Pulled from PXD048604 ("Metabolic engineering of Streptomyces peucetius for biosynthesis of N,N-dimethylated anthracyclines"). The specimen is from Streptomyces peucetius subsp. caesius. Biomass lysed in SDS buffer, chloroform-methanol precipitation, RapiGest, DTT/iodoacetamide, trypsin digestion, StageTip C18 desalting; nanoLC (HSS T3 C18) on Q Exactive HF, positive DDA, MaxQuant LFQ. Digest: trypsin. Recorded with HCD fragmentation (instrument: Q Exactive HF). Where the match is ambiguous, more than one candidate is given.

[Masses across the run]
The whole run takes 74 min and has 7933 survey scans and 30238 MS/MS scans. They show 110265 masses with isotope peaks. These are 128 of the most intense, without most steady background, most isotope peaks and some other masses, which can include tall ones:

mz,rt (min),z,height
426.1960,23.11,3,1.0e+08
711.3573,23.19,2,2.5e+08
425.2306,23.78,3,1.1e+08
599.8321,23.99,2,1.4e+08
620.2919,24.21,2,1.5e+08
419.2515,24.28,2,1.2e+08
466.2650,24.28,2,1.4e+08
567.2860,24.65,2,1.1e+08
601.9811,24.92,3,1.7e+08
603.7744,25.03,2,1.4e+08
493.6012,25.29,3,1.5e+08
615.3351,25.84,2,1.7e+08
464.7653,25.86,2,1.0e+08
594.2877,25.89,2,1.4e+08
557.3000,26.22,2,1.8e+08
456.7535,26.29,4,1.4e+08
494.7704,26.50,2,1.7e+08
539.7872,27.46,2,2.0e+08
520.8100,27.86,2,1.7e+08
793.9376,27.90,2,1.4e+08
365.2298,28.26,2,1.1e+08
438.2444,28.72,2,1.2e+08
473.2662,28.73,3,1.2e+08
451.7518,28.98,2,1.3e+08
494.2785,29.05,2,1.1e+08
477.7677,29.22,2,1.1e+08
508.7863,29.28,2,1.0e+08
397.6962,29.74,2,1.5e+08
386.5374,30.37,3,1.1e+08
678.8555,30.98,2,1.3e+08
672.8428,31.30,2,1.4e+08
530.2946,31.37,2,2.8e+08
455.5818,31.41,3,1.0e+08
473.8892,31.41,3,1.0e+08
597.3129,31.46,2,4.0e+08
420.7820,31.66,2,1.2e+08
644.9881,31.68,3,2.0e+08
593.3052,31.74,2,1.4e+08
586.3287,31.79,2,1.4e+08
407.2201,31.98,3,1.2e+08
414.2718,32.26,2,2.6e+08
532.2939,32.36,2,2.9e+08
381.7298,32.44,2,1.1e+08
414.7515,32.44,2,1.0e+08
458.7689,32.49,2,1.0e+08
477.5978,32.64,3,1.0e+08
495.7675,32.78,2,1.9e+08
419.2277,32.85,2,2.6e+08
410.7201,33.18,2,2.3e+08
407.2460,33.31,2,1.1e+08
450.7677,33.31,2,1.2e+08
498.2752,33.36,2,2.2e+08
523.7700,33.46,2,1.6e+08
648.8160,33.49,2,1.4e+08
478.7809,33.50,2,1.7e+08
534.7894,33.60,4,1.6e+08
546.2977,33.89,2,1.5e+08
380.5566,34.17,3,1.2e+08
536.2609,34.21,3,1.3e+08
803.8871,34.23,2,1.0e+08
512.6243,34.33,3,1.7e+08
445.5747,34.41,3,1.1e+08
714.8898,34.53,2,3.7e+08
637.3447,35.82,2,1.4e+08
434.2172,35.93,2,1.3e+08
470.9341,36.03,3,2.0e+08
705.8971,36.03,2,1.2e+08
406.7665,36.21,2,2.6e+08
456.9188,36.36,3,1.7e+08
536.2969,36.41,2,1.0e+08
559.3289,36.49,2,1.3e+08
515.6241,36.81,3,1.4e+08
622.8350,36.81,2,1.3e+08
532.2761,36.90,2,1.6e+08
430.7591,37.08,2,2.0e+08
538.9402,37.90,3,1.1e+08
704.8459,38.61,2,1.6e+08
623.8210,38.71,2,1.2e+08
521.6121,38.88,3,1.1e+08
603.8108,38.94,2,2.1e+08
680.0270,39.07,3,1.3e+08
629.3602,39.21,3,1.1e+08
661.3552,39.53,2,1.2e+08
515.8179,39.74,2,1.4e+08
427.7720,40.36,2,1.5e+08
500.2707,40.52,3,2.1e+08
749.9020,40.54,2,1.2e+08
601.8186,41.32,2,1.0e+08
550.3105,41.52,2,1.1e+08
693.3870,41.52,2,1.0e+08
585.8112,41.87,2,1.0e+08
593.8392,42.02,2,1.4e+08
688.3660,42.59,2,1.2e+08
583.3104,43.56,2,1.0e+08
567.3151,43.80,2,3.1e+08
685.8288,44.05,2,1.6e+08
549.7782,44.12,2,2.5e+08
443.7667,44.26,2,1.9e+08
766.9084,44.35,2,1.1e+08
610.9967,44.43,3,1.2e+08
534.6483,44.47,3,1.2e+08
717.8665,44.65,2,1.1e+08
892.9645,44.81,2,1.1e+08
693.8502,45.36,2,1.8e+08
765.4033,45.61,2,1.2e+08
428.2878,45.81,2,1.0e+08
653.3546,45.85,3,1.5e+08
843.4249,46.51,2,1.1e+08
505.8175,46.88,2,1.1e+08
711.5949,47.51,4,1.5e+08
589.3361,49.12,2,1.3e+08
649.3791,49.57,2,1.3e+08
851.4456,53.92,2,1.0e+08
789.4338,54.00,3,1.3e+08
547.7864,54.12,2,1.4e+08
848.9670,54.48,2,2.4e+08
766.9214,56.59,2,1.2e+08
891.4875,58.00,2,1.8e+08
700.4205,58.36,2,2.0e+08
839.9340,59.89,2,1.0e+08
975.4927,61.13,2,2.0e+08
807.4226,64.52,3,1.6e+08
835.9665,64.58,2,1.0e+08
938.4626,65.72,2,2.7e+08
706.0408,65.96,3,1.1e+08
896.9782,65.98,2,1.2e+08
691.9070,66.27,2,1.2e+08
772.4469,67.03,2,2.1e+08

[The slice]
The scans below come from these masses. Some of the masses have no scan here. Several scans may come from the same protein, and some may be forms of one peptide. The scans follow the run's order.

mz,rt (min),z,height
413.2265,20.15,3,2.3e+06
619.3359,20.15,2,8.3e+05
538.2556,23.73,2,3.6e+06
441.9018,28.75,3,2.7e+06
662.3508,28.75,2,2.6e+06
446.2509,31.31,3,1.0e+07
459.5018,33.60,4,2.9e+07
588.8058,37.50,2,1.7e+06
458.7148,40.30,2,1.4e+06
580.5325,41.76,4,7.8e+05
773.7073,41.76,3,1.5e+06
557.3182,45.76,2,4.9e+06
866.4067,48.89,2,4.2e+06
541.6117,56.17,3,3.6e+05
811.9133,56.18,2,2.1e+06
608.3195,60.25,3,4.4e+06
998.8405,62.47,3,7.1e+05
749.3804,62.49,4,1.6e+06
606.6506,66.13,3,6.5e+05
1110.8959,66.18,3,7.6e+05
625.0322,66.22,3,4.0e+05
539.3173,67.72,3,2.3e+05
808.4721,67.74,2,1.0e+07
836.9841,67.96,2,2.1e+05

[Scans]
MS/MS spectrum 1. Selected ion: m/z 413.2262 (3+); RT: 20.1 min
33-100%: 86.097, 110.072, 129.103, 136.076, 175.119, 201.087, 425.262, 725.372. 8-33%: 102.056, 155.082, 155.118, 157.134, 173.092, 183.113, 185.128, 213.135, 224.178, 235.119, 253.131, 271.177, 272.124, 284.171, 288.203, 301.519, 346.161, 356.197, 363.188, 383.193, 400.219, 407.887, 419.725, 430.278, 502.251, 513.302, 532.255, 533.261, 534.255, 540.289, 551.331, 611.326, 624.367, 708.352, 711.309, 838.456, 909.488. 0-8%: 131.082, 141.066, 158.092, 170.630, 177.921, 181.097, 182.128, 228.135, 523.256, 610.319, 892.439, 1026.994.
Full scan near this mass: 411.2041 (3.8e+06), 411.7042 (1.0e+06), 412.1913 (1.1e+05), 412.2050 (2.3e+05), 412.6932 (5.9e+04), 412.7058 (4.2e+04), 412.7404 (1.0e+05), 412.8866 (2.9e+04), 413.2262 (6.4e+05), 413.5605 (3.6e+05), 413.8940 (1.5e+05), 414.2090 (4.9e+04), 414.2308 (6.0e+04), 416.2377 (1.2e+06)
Best candidate: KAEAINADHIR, confident
Source protein: Glutamate--tRNA ligase (gltX, A0ABY6IC94)
Peak assignments: imm(L/I) (86.097), imm(E) (102.056), imm(H) (110.072), internal AI-CO (157.134), y1-NH3 (158.092), internal AE-CO (173.092), y1 (175.119), b2-H2O (182.128), b2-NH3 (183.113), internal AI (185.128), internal AE (201.087), y3++ (213.135), internal IN (228.135), y2-NH3 (271.177), internal AEA (272.124), y2 (288.203), y6++ (363.188), b4-NH3 (383.193), b4 (400.219), y7++ (419.725), y3 (425.262), b5 (513.302), y4 (540.289), b6-NH3 (610.319), y5 (611.326), y6 (725.372), y7 (838.456), y8 (909.488)

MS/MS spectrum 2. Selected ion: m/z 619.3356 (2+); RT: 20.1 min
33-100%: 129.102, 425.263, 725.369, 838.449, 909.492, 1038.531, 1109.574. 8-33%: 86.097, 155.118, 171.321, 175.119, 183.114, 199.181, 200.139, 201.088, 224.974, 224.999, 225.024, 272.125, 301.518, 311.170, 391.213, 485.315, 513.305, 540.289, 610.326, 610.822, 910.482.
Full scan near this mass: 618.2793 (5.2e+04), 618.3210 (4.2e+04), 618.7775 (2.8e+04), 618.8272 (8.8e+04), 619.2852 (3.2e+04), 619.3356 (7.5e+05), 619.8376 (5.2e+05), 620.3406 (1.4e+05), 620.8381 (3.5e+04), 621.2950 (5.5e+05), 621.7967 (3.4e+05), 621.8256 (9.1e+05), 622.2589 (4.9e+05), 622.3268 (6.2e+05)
Same neutral mass as scan 1, in a different charge state and at about the same time. Recurring here: scan 1's b5, y1, y3, y4, y6, y7 and y8.
Best candidate: KAEAINADHIR, confident
Source protein: Glutamate--tRNA ligase (gltX, A0ABY6IC94)
Peak assignments: imm(L/I) (86.097), y1 (175.119), b2-NH3 (183.114), b2 (200.139), internal AE (201.088), internal AEA (272.125), b3-H2O (311.170), y3 (425.263), b5 (513.305), y4 (540.289), parent-H2O++ (610.326), parent-NH3++ (610.822), y6 (725.369), y7 (838.449), y8 (909.492), y9 (1038.531), y10 (1109.574)

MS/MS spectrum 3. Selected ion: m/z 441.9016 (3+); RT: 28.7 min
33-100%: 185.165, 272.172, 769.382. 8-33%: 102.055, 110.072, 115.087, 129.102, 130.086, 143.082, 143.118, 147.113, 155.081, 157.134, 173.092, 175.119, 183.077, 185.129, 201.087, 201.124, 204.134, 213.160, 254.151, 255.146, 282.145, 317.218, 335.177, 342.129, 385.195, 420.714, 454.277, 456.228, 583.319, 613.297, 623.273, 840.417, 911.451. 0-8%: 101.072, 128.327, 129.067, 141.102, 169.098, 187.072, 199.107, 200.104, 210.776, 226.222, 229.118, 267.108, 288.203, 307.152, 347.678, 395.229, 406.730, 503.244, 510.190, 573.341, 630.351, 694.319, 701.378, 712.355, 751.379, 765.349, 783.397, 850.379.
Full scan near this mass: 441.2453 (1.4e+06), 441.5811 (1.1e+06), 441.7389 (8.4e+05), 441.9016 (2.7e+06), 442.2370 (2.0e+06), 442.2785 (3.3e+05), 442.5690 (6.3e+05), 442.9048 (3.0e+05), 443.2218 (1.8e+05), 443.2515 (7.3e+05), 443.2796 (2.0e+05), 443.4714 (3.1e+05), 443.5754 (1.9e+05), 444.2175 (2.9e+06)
Best candidate: EAVLAAGEEHGLK, confident
Source protein: Glutamate--tRNA ligase (gltX, A0ABY6IC94)
Peak assignments: a1 (102.055), imm(H) (110.072), y1-H2O (129.102), y1-NH3 (130.086), y1 (147.113), a2 (173.092), b2-H2O (183.077), internal AAG (200.104), b2 (201.087), b3-H2O (282.145), y3 (317.218), y6-H2O++ (347.678), y7++ (385.195), b4-H2O (395.229), y8++ (420.714), y4 (454.277), y9++ (456.228), y5 (583.319), y6 (712.355), y7-H2O (751.379), y7 (769.382), y8 (840.417), y9 (911.451)

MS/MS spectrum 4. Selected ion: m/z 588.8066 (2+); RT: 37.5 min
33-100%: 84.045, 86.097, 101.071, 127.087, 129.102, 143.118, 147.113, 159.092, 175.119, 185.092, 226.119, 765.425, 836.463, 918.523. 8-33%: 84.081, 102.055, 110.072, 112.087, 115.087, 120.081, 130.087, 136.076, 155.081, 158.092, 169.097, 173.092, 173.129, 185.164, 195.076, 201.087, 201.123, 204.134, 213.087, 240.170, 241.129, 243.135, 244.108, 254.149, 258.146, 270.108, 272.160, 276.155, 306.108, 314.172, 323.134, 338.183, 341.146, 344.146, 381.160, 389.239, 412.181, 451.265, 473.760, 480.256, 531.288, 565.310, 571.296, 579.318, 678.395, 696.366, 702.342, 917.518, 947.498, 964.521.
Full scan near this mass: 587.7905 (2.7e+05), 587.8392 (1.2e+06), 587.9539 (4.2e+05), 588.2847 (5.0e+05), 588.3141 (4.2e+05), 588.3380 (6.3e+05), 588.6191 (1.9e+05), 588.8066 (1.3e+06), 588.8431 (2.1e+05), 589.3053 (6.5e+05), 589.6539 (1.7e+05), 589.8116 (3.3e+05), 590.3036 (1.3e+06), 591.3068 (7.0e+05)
Best candidate: DPQASLNLYR, confident
Source protein: Glutamate--tRNA ligase (gltX, A0ABY6IC94)
Peak assignments: imm(Q-NH3) (84.045), imm(L/I) (86.097), imm(Q) (101.071), imm(R-NH3) (112.087), imm(Y) (136.076), y1-NH3 (158.092), internal SL-CO (173.129), y1 (175.119), a2 (185.092), b2-H2O (195.076), internal SL (201.123), b2 (213.087), internal PQ (226.119), internal ASL-H2O (254.149), internal ASL (272.160), b3-H2O (323.134), y2 (338.183), b3 (341.146), b4 (412.181), y3 (451.265), y8-H2O++ (473.760), y9++ (531.288), y4 (565.310), y5 (678.395), y6 (765.425), y7 (836.463), y8-NH3 (947.498), y8 (964.521)

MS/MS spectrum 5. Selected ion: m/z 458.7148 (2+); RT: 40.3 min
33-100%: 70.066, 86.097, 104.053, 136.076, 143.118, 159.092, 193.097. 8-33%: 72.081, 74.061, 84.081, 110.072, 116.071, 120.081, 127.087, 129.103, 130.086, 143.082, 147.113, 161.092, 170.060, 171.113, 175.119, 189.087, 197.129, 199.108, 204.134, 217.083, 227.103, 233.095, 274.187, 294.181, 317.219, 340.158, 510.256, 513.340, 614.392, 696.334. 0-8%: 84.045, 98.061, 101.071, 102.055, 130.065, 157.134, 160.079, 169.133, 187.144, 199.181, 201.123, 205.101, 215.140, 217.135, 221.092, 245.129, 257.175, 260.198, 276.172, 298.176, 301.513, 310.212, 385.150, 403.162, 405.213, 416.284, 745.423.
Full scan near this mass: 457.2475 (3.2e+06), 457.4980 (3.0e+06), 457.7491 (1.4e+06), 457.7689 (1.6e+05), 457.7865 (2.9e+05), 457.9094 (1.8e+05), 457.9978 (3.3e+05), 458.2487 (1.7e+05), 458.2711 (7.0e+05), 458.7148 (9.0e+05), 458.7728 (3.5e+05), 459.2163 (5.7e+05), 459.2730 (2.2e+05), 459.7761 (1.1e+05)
Best candidate: GYWSEFK, probable
Source protein: Xylose transport system permease protein XylH (OGH68_29070, A0ABY6IDN0)
Peak assignments: imm(E-H2O) (84.045), imm(K-NH3) (84.081), imm(E) (102.055), imm(F) (120.081), y1-H2O (129.103), y1-NH3 (130.086), imm(Y) (136.076), y1 (147.113), imm(W) (159.092), a2 (193.097), b2 (221.092), y2-H2O (276.172), y2 (294.181), y5-NH3++ (340.158), internal WSE-H2O (385.150), internal WSE (403.162), y3-H2O (405.213), y4 (510.256), y5 (696.334)

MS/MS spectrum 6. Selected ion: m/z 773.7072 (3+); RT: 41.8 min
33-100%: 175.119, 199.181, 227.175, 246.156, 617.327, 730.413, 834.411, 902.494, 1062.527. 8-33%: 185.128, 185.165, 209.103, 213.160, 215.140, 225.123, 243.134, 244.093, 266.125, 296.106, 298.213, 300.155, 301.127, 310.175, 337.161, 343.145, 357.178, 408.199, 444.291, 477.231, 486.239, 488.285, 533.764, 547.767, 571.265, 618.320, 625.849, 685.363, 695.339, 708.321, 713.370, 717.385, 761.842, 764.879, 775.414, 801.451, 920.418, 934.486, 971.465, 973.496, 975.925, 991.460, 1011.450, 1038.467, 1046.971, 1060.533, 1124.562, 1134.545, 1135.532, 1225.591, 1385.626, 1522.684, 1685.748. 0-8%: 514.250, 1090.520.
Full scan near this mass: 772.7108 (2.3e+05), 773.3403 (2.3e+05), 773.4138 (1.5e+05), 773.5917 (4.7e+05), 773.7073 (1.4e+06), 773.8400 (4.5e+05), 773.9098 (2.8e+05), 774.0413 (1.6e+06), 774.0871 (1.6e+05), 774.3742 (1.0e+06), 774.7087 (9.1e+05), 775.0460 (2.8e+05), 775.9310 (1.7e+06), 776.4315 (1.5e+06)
Best candidate: LLAAGHAYHC[Carbamidomethyl]YC[Carbamidomethyl]TALELEAR, confident
Source protein: Glutamate--tRNA ligase (gltX, A0ABY6IC94)
Peak assignments: y1 (175.119), internal LA (185.128), a2 (199.181), internal HA (209.103), internal LE-CO (215.140), internal LE-H2O (225.123), b2 (227.175), internal LE (243.134), y2 (246.156), internal AGH (266.125), b3 (298.213), internal AAGH (337.161), y4 (488.285), b10++ (547.767), y5 (617.327), y6 (730.413), y12++ (761.842), y7 (801.451), y8 (902.494), b9 (934.486), y16++ (975.925), y17++ (1011.450), y18-NH3++ (1038.467), y18++ (1046.971), y9 (1062.527), y10 (1225.591), y11 (1385.626), y12 (1522.684), y13 (1685.748)

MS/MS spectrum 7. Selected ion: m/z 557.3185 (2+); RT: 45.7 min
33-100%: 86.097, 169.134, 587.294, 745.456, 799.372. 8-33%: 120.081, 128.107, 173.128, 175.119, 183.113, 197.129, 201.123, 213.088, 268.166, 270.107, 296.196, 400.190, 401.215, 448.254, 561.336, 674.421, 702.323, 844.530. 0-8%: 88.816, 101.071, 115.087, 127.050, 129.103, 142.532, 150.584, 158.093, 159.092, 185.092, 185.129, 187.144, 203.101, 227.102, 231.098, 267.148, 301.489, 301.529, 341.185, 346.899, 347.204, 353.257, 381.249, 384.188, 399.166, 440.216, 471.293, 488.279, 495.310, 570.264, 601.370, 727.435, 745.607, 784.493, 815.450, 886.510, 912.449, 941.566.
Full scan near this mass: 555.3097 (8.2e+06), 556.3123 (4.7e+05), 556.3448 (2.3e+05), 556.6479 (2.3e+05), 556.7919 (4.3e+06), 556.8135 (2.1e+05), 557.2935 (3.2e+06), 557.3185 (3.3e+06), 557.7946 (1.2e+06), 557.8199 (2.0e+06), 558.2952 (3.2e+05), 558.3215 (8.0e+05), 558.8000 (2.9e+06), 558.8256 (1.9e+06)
Best candidate: GDPVALLTTAR, confident
Source protein: Glutamate--tRNA ligase (gltX, A0ABY6IC94)
Peak assignments: imm(L/I) (86.097), y1-NH3 (158.093), y1 (175.119), internal PVA (268.166), b3 (270.107), y3 (347.204), internal PVAL (381.249), b5 (440.216), y4 (448.254), y9++ (471.293), y5 (561.336), y6 (674.421), y7 (745.456), y8 (844.530)
Probably mixed in: VTIPDWPER (2+, m/z 556.79): b2 (201.123), y3 (401.215), y4 (587.294), y5 (702.323), y6 (799.372)

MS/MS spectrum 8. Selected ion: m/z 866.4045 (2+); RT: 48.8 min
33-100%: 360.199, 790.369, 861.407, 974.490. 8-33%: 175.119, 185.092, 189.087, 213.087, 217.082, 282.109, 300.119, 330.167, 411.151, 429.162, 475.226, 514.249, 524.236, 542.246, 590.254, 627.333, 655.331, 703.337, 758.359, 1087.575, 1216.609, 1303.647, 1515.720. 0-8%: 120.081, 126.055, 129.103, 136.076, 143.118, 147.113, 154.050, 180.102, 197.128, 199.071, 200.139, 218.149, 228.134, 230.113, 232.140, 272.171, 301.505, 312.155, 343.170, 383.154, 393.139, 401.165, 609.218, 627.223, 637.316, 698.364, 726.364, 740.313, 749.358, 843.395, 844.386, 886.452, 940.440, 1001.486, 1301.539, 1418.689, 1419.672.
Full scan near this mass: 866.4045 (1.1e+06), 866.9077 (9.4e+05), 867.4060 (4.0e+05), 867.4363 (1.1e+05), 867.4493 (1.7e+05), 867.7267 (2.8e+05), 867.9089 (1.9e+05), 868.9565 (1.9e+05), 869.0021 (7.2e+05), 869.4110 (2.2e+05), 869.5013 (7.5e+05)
Best candidate: SEPDSELLASLDDQGR, confident
Peak assignments: y1 (175.119), internal PD-CO (185.092), a2 (189.087), b2-H2O (199.071), internal PD (213.087), b2 (217.082), y2 (232.140), internal PDS-H2O (282.109), internal PDS (300.119), internal SEL-H2O (312.155), internal SEL (330.167), y3-NH3 (343.170), y3 (360.199), a4 (401.165), b4-H2O (411.151), b4 (429.162), y4 (475.226), internal PDSEL (542.246), y5 (590.254), b6-H2O (627.223), internal PDSELL (655.331), y6 (703.337), b7-H2O (740.313), y14-H2O++ (749.358), y7 (790.369), y8-H2O (843.395), y8-NH3 (844.386), y8 (861.407), y9 (974.490), y10 (1087.575), y11 (1216.609), y12 (1303.647), y14 (1515.720)

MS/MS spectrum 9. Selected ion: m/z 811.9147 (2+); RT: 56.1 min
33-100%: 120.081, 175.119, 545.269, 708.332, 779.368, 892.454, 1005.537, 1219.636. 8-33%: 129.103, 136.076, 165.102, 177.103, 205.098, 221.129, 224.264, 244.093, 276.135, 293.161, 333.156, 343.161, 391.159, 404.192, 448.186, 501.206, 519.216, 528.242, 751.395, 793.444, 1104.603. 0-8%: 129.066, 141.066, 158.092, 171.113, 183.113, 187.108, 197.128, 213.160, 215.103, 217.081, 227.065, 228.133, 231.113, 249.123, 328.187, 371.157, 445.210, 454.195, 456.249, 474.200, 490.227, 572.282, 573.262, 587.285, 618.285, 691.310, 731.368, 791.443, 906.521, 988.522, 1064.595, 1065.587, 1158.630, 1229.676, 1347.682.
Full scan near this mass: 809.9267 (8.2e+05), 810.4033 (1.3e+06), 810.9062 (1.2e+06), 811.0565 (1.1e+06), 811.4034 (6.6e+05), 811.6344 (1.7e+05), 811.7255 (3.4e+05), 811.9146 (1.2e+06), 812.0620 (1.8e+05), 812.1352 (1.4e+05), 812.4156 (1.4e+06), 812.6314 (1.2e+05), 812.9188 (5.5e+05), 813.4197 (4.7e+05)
Best candidate: AGFQDVLLAYPSADR, confident
Peak assignments: imm(F) (120.081), b2 (129.066), imm(Y) (136.076), y1-NH3 (158.092), y1 (175.119), internal GF-CO (177.103), internal DV-CO (187.108), internal GF (205.098), internal VL (213.160), internal DV (215.103), internal QD (244.093), b3 (276.135), internal DVL (328.187), internal GFQ (333.156), internal QDV (343.161), internal PSAD (371.157), internal FQD (391.159), b4 (404.192), internal GFQD (448.186), internal QDVL (456.249), internal FQDV (490.227), b5-H2O (501.206), b5 (519.216), y5-NH3 (528.242), y5 (545.269), b6 (618.285), y6-NH3 (691.310), y6 (708.332), b7 (731.368), y7 (779.368), y8 (892.454), y9 (1005.537), y10 (1104.603), y11 (1219.636), y12 (1347.682)

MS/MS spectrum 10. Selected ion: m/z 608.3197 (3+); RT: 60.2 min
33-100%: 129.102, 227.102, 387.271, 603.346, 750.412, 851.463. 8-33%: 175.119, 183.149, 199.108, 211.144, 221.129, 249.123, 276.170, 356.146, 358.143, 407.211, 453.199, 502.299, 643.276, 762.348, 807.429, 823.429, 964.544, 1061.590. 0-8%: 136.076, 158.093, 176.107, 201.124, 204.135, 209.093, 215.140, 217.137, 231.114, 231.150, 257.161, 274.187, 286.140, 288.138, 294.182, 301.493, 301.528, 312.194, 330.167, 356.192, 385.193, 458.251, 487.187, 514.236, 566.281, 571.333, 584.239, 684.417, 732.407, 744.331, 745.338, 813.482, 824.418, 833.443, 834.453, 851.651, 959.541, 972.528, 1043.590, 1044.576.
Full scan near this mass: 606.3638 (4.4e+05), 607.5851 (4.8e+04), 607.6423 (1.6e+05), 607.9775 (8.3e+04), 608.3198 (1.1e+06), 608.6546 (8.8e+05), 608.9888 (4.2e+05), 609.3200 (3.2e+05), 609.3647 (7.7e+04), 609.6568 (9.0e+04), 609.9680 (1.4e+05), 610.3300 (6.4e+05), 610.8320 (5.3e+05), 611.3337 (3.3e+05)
Best candidate: FKMPEEPITFTDLVR, confident
Source protein: Glutamate--tRNA ligase (gltX, A0ABY6IC94)
Peak assignments: y1-NH3 (158.093), y1 (175.119), internal PI-CO (183.149), internal PE-CO (199.108), internal PE-H2O (209.093), internal PI (211.144), internal IT (215.140), internal TF-CO (221.129), internal PE (227.102), internal TF-H2O (231.114), internal TF (249.123), y2-NH3 (257.161), y2 (274.187), b2 (276.170), internal PIT-H2O (294.182), internal PIT (312.194), internal TDL (330.167), internal PEE (356.146), internal MPE (358.143), y3 (387.271), b3 (407.211), internal PEEP (453.199), internal MPEE (487.187), y4 (502.299), internal PEEPI (566.281), y5 (603.346), y6-H2O (732.407), b6-H2O (744.331), y6 (750.412), b6 (762.348), y7-H2O (833.443), y7 (851.463), y8 (964.544), y9-H2O (1043.590), y9-NH3 (1044.576), y9 (1061.590)

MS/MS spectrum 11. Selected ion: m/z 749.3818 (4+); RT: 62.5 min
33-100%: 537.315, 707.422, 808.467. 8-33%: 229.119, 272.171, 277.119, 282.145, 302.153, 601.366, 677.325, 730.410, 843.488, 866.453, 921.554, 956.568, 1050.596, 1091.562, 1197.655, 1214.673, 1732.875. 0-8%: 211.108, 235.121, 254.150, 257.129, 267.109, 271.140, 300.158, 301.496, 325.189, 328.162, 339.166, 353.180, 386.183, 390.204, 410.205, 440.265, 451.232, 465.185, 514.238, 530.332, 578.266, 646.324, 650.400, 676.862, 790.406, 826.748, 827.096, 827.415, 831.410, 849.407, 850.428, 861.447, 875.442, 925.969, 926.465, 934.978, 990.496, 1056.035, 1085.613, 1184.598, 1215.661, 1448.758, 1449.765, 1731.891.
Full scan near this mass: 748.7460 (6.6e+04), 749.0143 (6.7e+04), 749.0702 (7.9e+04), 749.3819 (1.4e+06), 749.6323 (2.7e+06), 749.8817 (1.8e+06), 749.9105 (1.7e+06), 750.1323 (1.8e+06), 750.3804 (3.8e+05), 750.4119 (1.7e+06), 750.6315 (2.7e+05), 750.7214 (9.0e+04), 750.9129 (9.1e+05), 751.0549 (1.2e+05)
Best candidate: EVAAGAQWALEHPDAPHEELLEALIER, confident
Peak assignments: b2-H2O (211.108), b2 (229.119), internal AAGA (271.140), b3-H2O (282.145), b3 (300.158), internal AGAQ (328.162), b4-H2O (353.180), internal AQW (386.183), b5-H2O (410.205), internal ALEH (451.232), y4 (530.332), y5 (601.366), y6 (730.410), y7 (843.488), y15++ (866.453), y23+++ (875.442), y16-H2O++ (925.969), y16-NH3++ (926.465), y16++ (934.978), y8 (956.568), y17-H2O++ (990.496), y18++ (1056.035), y9 (1085.613), y19++ (1091.562), y20++ (1184.598), y10-NH3 (1197.655), y10 (1214.673), y12 (1448.758), y12 isotope (1449.765), y15 (1731.891)
Probably mixed in: LGMFELTGLPPAPR (2+, m/z 749.91): y2 (272.171), b3 (302.153), y4 (440.265), y5 (537.315), b5 (578.266), y6 (650.400), y7 (707.422), y8 (808.467), y9 (921.554), y10 (1050.596)

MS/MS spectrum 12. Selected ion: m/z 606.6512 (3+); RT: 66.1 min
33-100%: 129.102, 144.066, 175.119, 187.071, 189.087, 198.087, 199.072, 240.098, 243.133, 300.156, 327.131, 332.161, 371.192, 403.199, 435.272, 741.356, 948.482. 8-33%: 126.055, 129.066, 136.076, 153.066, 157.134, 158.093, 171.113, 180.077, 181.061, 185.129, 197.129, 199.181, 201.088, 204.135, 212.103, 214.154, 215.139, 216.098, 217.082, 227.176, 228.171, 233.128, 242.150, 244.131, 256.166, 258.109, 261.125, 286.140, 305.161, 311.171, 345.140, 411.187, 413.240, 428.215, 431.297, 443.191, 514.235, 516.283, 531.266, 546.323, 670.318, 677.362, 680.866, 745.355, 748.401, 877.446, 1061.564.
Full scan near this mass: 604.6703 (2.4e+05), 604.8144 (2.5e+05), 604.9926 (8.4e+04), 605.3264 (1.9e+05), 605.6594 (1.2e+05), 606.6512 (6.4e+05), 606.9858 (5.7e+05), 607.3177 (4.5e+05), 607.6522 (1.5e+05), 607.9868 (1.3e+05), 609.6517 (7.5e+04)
Best candidate: DTQIGELIAEAMDKVGK, confident
Peak assignments: y1-H2O (129.102), a2 (189.087), b2-H2O (199.072), y2 (204.135), b2 (217.082), internal IGE (300.156), b3-H2O (327.131), b3 (345.140), internal IGEL (413.240), internal QIGE (428.215), y4 (431.297), y5 (546.323), y6 (677.362), y13++ (680.866), y7 (748.401), y8 (877.446), y9 (948.482), y10 (1061.564)

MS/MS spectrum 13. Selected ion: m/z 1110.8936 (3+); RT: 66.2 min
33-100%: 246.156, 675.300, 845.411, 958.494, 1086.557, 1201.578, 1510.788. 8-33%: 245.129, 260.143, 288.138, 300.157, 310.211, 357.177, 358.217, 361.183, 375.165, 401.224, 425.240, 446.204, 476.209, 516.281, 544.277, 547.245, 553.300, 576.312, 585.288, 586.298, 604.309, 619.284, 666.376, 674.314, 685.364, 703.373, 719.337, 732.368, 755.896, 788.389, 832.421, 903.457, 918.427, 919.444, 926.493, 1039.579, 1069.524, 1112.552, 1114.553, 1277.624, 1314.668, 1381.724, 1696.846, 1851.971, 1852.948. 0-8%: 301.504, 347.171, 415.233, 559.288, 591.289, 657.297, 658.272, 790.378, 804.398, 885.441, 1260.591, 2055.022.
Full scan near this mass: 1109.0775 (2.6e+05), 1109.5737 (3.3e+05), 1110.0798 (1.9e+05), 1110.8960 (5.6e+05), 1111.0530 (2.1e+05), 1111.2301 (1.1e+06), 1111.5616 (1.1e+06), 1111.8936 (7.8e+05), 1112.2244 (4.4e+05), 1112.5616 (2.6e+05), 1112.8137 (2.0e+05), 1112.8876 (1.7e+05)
Best candidate: ALAGAGYVEAPNYPFIGEPVLDQLGLQADDAR, confident
Peak assignments: internal PF (245.129), y2 (246.156), internal VEA (300.157), internal PVL (310.211), internal LDQ (357.177), y3 (361.183), internal PNY (375.165), internal PFIG (415.233), internal PVLD (425.240), internal APNY (446.204), y4 (476.209), internal PFIGE (544.277), y5 (547.245), internal PVLDQ (553.300), a7 (576.312), b7-H2O (586.298), b7 (604.309), internal PNYPF (619.284), y6-H2O (657.297), y6 (675.300), b8-H2O (685.364), b8 (703.373), internal PNYPFI (732.368), y14++ (755.896), y7 (788.389), b9 (832.421), y8 (845.411), b10-H2O (885.441), b10 (903.457), y9 (958.494), y10-NH3 (1069.524), y10 (1086.557), b12 (1114.553), y11 (1201.578), b13-NH3 (1260.591), b13 (1277.624), y12 (1314.668), y14 (1510.788), y16 (1696.846)

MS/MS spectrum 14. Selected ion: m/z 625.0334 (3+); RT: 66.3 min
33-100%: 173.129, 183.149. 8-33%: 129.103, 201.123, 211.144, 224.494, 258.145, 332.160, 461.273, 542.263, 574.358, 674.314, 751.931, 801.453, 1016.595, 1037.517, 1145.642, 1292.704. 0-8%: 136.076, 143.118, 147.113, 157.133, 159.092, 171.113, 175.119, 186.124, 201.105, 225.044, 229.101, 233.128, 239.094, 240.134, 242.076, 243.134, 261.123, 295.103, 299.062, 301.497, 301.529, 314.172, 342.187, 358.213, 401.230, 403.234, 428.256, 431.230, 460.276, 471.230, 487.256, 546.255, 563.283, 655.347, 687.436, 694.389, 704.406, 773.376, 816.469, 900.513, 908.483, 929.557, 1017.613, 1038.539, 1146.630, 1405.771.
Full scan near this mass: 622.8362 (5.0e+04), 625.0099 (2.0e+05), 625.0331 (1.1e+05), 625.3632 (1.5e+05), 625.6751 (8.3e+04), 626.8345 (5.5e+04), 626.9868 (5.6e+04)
Best candidate: TVGLPLFESLEILGKEK, probable
Source protein: Glutamate--tRNA ligase (gltX, A0ABY6IC94)
Peak assignments: y1-H2O (129.103), internal GL-CO (143.118), y1 (147.113), internal GL (171.113), a2 (173.129), internal LP-CO (183.149), internal GK (186.124), b2 (201.123), internal LP (211.144), b3-H2O (240.134), internal LE (243.134), b3 (258.145), internal PLF (358.213), y4 (461.273), internal PLFE (487.256), y5 (574.358), y6 (687.436), y12-H2O++ (694.389), y13++ (751.931), y7 (816.469), y8 (929.557), y9 (1016.595), y10 (1145.642), y11 (1292.704), y12 (1405.771)

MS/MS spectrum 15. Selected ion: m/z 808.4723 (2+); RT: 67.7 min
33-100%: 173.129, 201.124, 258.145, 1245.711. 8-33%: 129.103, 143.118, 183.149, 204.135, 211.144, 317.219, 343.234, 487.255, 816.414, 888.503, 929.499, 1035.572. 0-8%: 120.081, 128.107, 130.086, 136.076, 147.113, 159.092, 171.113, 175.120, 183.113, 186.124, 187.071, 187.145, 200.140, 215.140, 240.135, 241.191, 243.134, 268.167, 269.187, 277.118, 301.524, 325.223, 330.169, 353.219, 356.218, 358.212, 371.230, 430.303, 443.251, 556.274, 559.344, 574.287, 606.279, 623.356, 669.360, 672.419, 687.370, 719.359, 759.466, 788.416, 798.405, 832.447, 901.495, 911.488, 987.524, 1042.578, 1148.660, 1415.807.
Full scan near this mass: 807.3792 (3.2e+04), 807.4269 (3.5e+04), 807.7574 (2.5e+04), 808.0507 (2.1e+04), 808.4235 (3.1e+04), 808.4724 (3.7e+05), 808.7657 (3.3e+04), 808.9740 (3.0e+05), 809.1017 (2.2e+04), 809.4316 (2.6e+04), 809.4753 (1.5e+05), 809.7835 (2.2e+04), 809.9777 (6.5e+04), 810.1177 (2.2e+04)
Compared with scan 14, the neutral mass is about 257.15 Da lighter. The peaks in common include scan 14's b2, b3 and y1. Shifted by that mass, divided by the ion's charge: scan 14's y10 to 888.503 (y8 here), y11 to 1035.572 (y9 here), y13++ to 623.356 (y11++ here).
Best candidate: TVGLPLFESLEILGK, confident
Source protein: Glutamate--tRNA ligase (gltX, A0ABY6IC94)
Peak assignments: imm(F) (120.081), y1-H2O (129.103), y1-NH3 (130.086), internal GL-CO (143.118), y1 (147.113), internal GL (171.113), a2 (173.129), b2-H2O (183.113), internal LP-CO (183.149), y2-H2O (186.124), b2 (201.124), y2 (204.135), internal LP (211.144), internal LE-CO (215.140), b3-H2O (240.135), internal LE (243.134), b3 (258.145), internal GLP (268.167), internal FE (277.118), y3 (317.219), internal ESL (330.169), a4 (343.234), b4-H2O (353.219), internal LEI (356.218), internal PLF (358.212), b4 (371.230), y4 (430.303), internal SLEI (443.251), internal PLFE (487.255), y5 (559.344), internal PLFES (574.287), y11++ (623.356), internal PLFESL (687.370), y7 (759.466), y8 (888.503), y9 (1035.572), y10 (1148.660), y11 (1245.711), y13 (1415.807)

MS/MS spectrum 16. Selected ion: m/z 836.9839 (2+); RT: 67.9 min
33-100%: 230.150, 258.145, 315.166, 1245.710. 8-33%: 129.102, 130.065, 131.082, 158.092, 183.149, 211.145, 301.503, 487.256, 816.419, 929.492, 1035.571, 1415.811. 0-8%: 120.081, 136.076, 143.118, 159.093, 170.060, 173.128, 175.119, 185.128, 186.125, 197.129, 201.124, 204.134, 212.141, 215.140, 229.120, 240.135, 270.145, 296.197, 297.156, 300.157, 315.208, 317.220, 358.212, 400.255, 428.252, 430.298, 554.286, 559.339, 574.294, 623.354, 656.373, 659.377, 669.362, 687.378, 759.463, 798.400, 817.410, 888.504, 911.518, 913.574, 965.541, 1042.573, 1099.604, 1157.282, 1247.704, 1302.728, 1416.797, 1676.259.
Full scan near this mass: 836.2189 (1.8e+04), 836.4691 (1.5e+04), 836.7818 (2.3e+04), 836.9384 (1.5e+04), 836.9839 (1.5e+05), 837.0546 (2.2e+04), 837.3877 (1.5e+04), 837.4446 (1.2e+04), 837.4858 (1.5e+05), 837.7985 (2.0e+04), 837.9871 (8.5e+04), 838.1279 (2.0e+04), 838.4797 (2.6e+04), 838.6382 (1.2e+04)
Against scan 15, this peptide measures about 57.02 Da heavier. Recurring here: scan 15's y4, y5, y7, y8, y9, y11, y11++ and y13. Shifted by that mass: scan 15's b2 to 258.145, b3 to 315.166, b4 to 428.252.
Best candidate: [Carbamidomethyl]-TVGLPLFESLEILGK, likely
Source protein: Glutamate--tRNA ligase (gltX, A0ABY6IC94), if the peptide is right
Peak assignments: imm(F) (120.081), y1-H2O (129.102), a1 (131.082), internal SL-CO (173.128), internal LP-CO (183.149), y2-H2O (186.125), internal SL (201.124), y2 (204.134), internal LP (211.145), a2 (230.150), b2-H2O (240.135), b2 (258.145), b3-H2O (297.156), b3 (315.166), y3 (317.220), internal PLF (358.212), a4 (400.255), b4 (428.252), y4 (430.298), internal PLFE (487.256), y5 (559.339), y11++ (623.354), y7 (759.463), y8 (888.504), y9 (1035.571), y11 (1245.710), y13 (1415.811)

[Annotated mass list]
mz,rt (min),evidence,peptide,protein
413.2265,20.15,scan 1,KAEAINADHIR,gltX
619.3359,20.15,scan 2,KAEAINADHIR,gltX
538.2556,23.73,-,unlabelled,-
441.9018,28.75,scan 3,EAVLAAGEEHGLK,gltX
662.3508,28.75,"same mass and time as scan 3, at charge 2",EAVLAAGEEHGLK,gltX
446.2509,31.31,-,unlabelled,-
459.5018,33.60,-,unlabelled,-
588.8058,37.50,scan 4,DPQASLNLYR,gltX
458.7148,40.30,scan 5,GYWSEFK,Xylose transport system permease protein XylH (A0ABY6IDN0)
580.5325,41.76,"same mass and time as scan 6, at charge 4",LLAAGHAYHC[Carbamidomethyl]YC[Carbamidomethyl]TALELEAR,gltX
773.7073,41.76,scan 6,LLAAGHAYHC[Carbamidomethyl]YC[Carbamidomethyl]TALELEAR,gltX
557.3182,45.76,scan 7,GDPVALLTTAR,gltX
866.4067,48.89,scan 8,SEPDSELLASLDDQGR,-
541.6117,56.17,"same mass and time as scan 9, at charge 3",AGFQDVLLAYPSADR,-
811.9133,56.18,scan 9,AGFQDVLLAYPSADR,-
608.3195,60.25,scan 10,FKMPEEPITFTDLVR,gltX
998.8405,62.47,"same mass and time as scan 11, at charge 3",EVAAGAQWALEHPDAPHEELLEALIER,-
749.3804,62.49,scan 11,EVAAGAQWALEHPDAPHEELLEALIER,-
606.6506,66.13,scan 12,DTQIGELIAEAMDKVGK,-
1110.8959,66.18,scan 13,ALAGAGYVEAPNYPFIGEPVLDQLGLQADDAR,-
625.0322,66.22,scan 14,TVGLPLFESLEILGKEK,gltX
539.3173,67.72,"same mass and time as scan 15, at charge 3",TVGLPLFESLEILGK,gltX
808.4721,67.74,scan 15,TVGLPLFESLEILGK,gltX
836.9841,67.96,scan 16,[Carbamidomethyl]-TVGLPLFESLEILGK (uncertain),"gltX, if the peptide is right"

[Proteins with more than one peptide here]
- Scans 1, 2, 3, 4, 6, 7, 10, 14 and 15: 8 peptides of Glutamate--tRNA ligase (gltX, A0ABY6IC94). These scans cover residues 101-120, 159-173, 263-272, 324-334, 408-418, 434-446 and 462-478 of its 492 residues. Scan 16 may belong here too.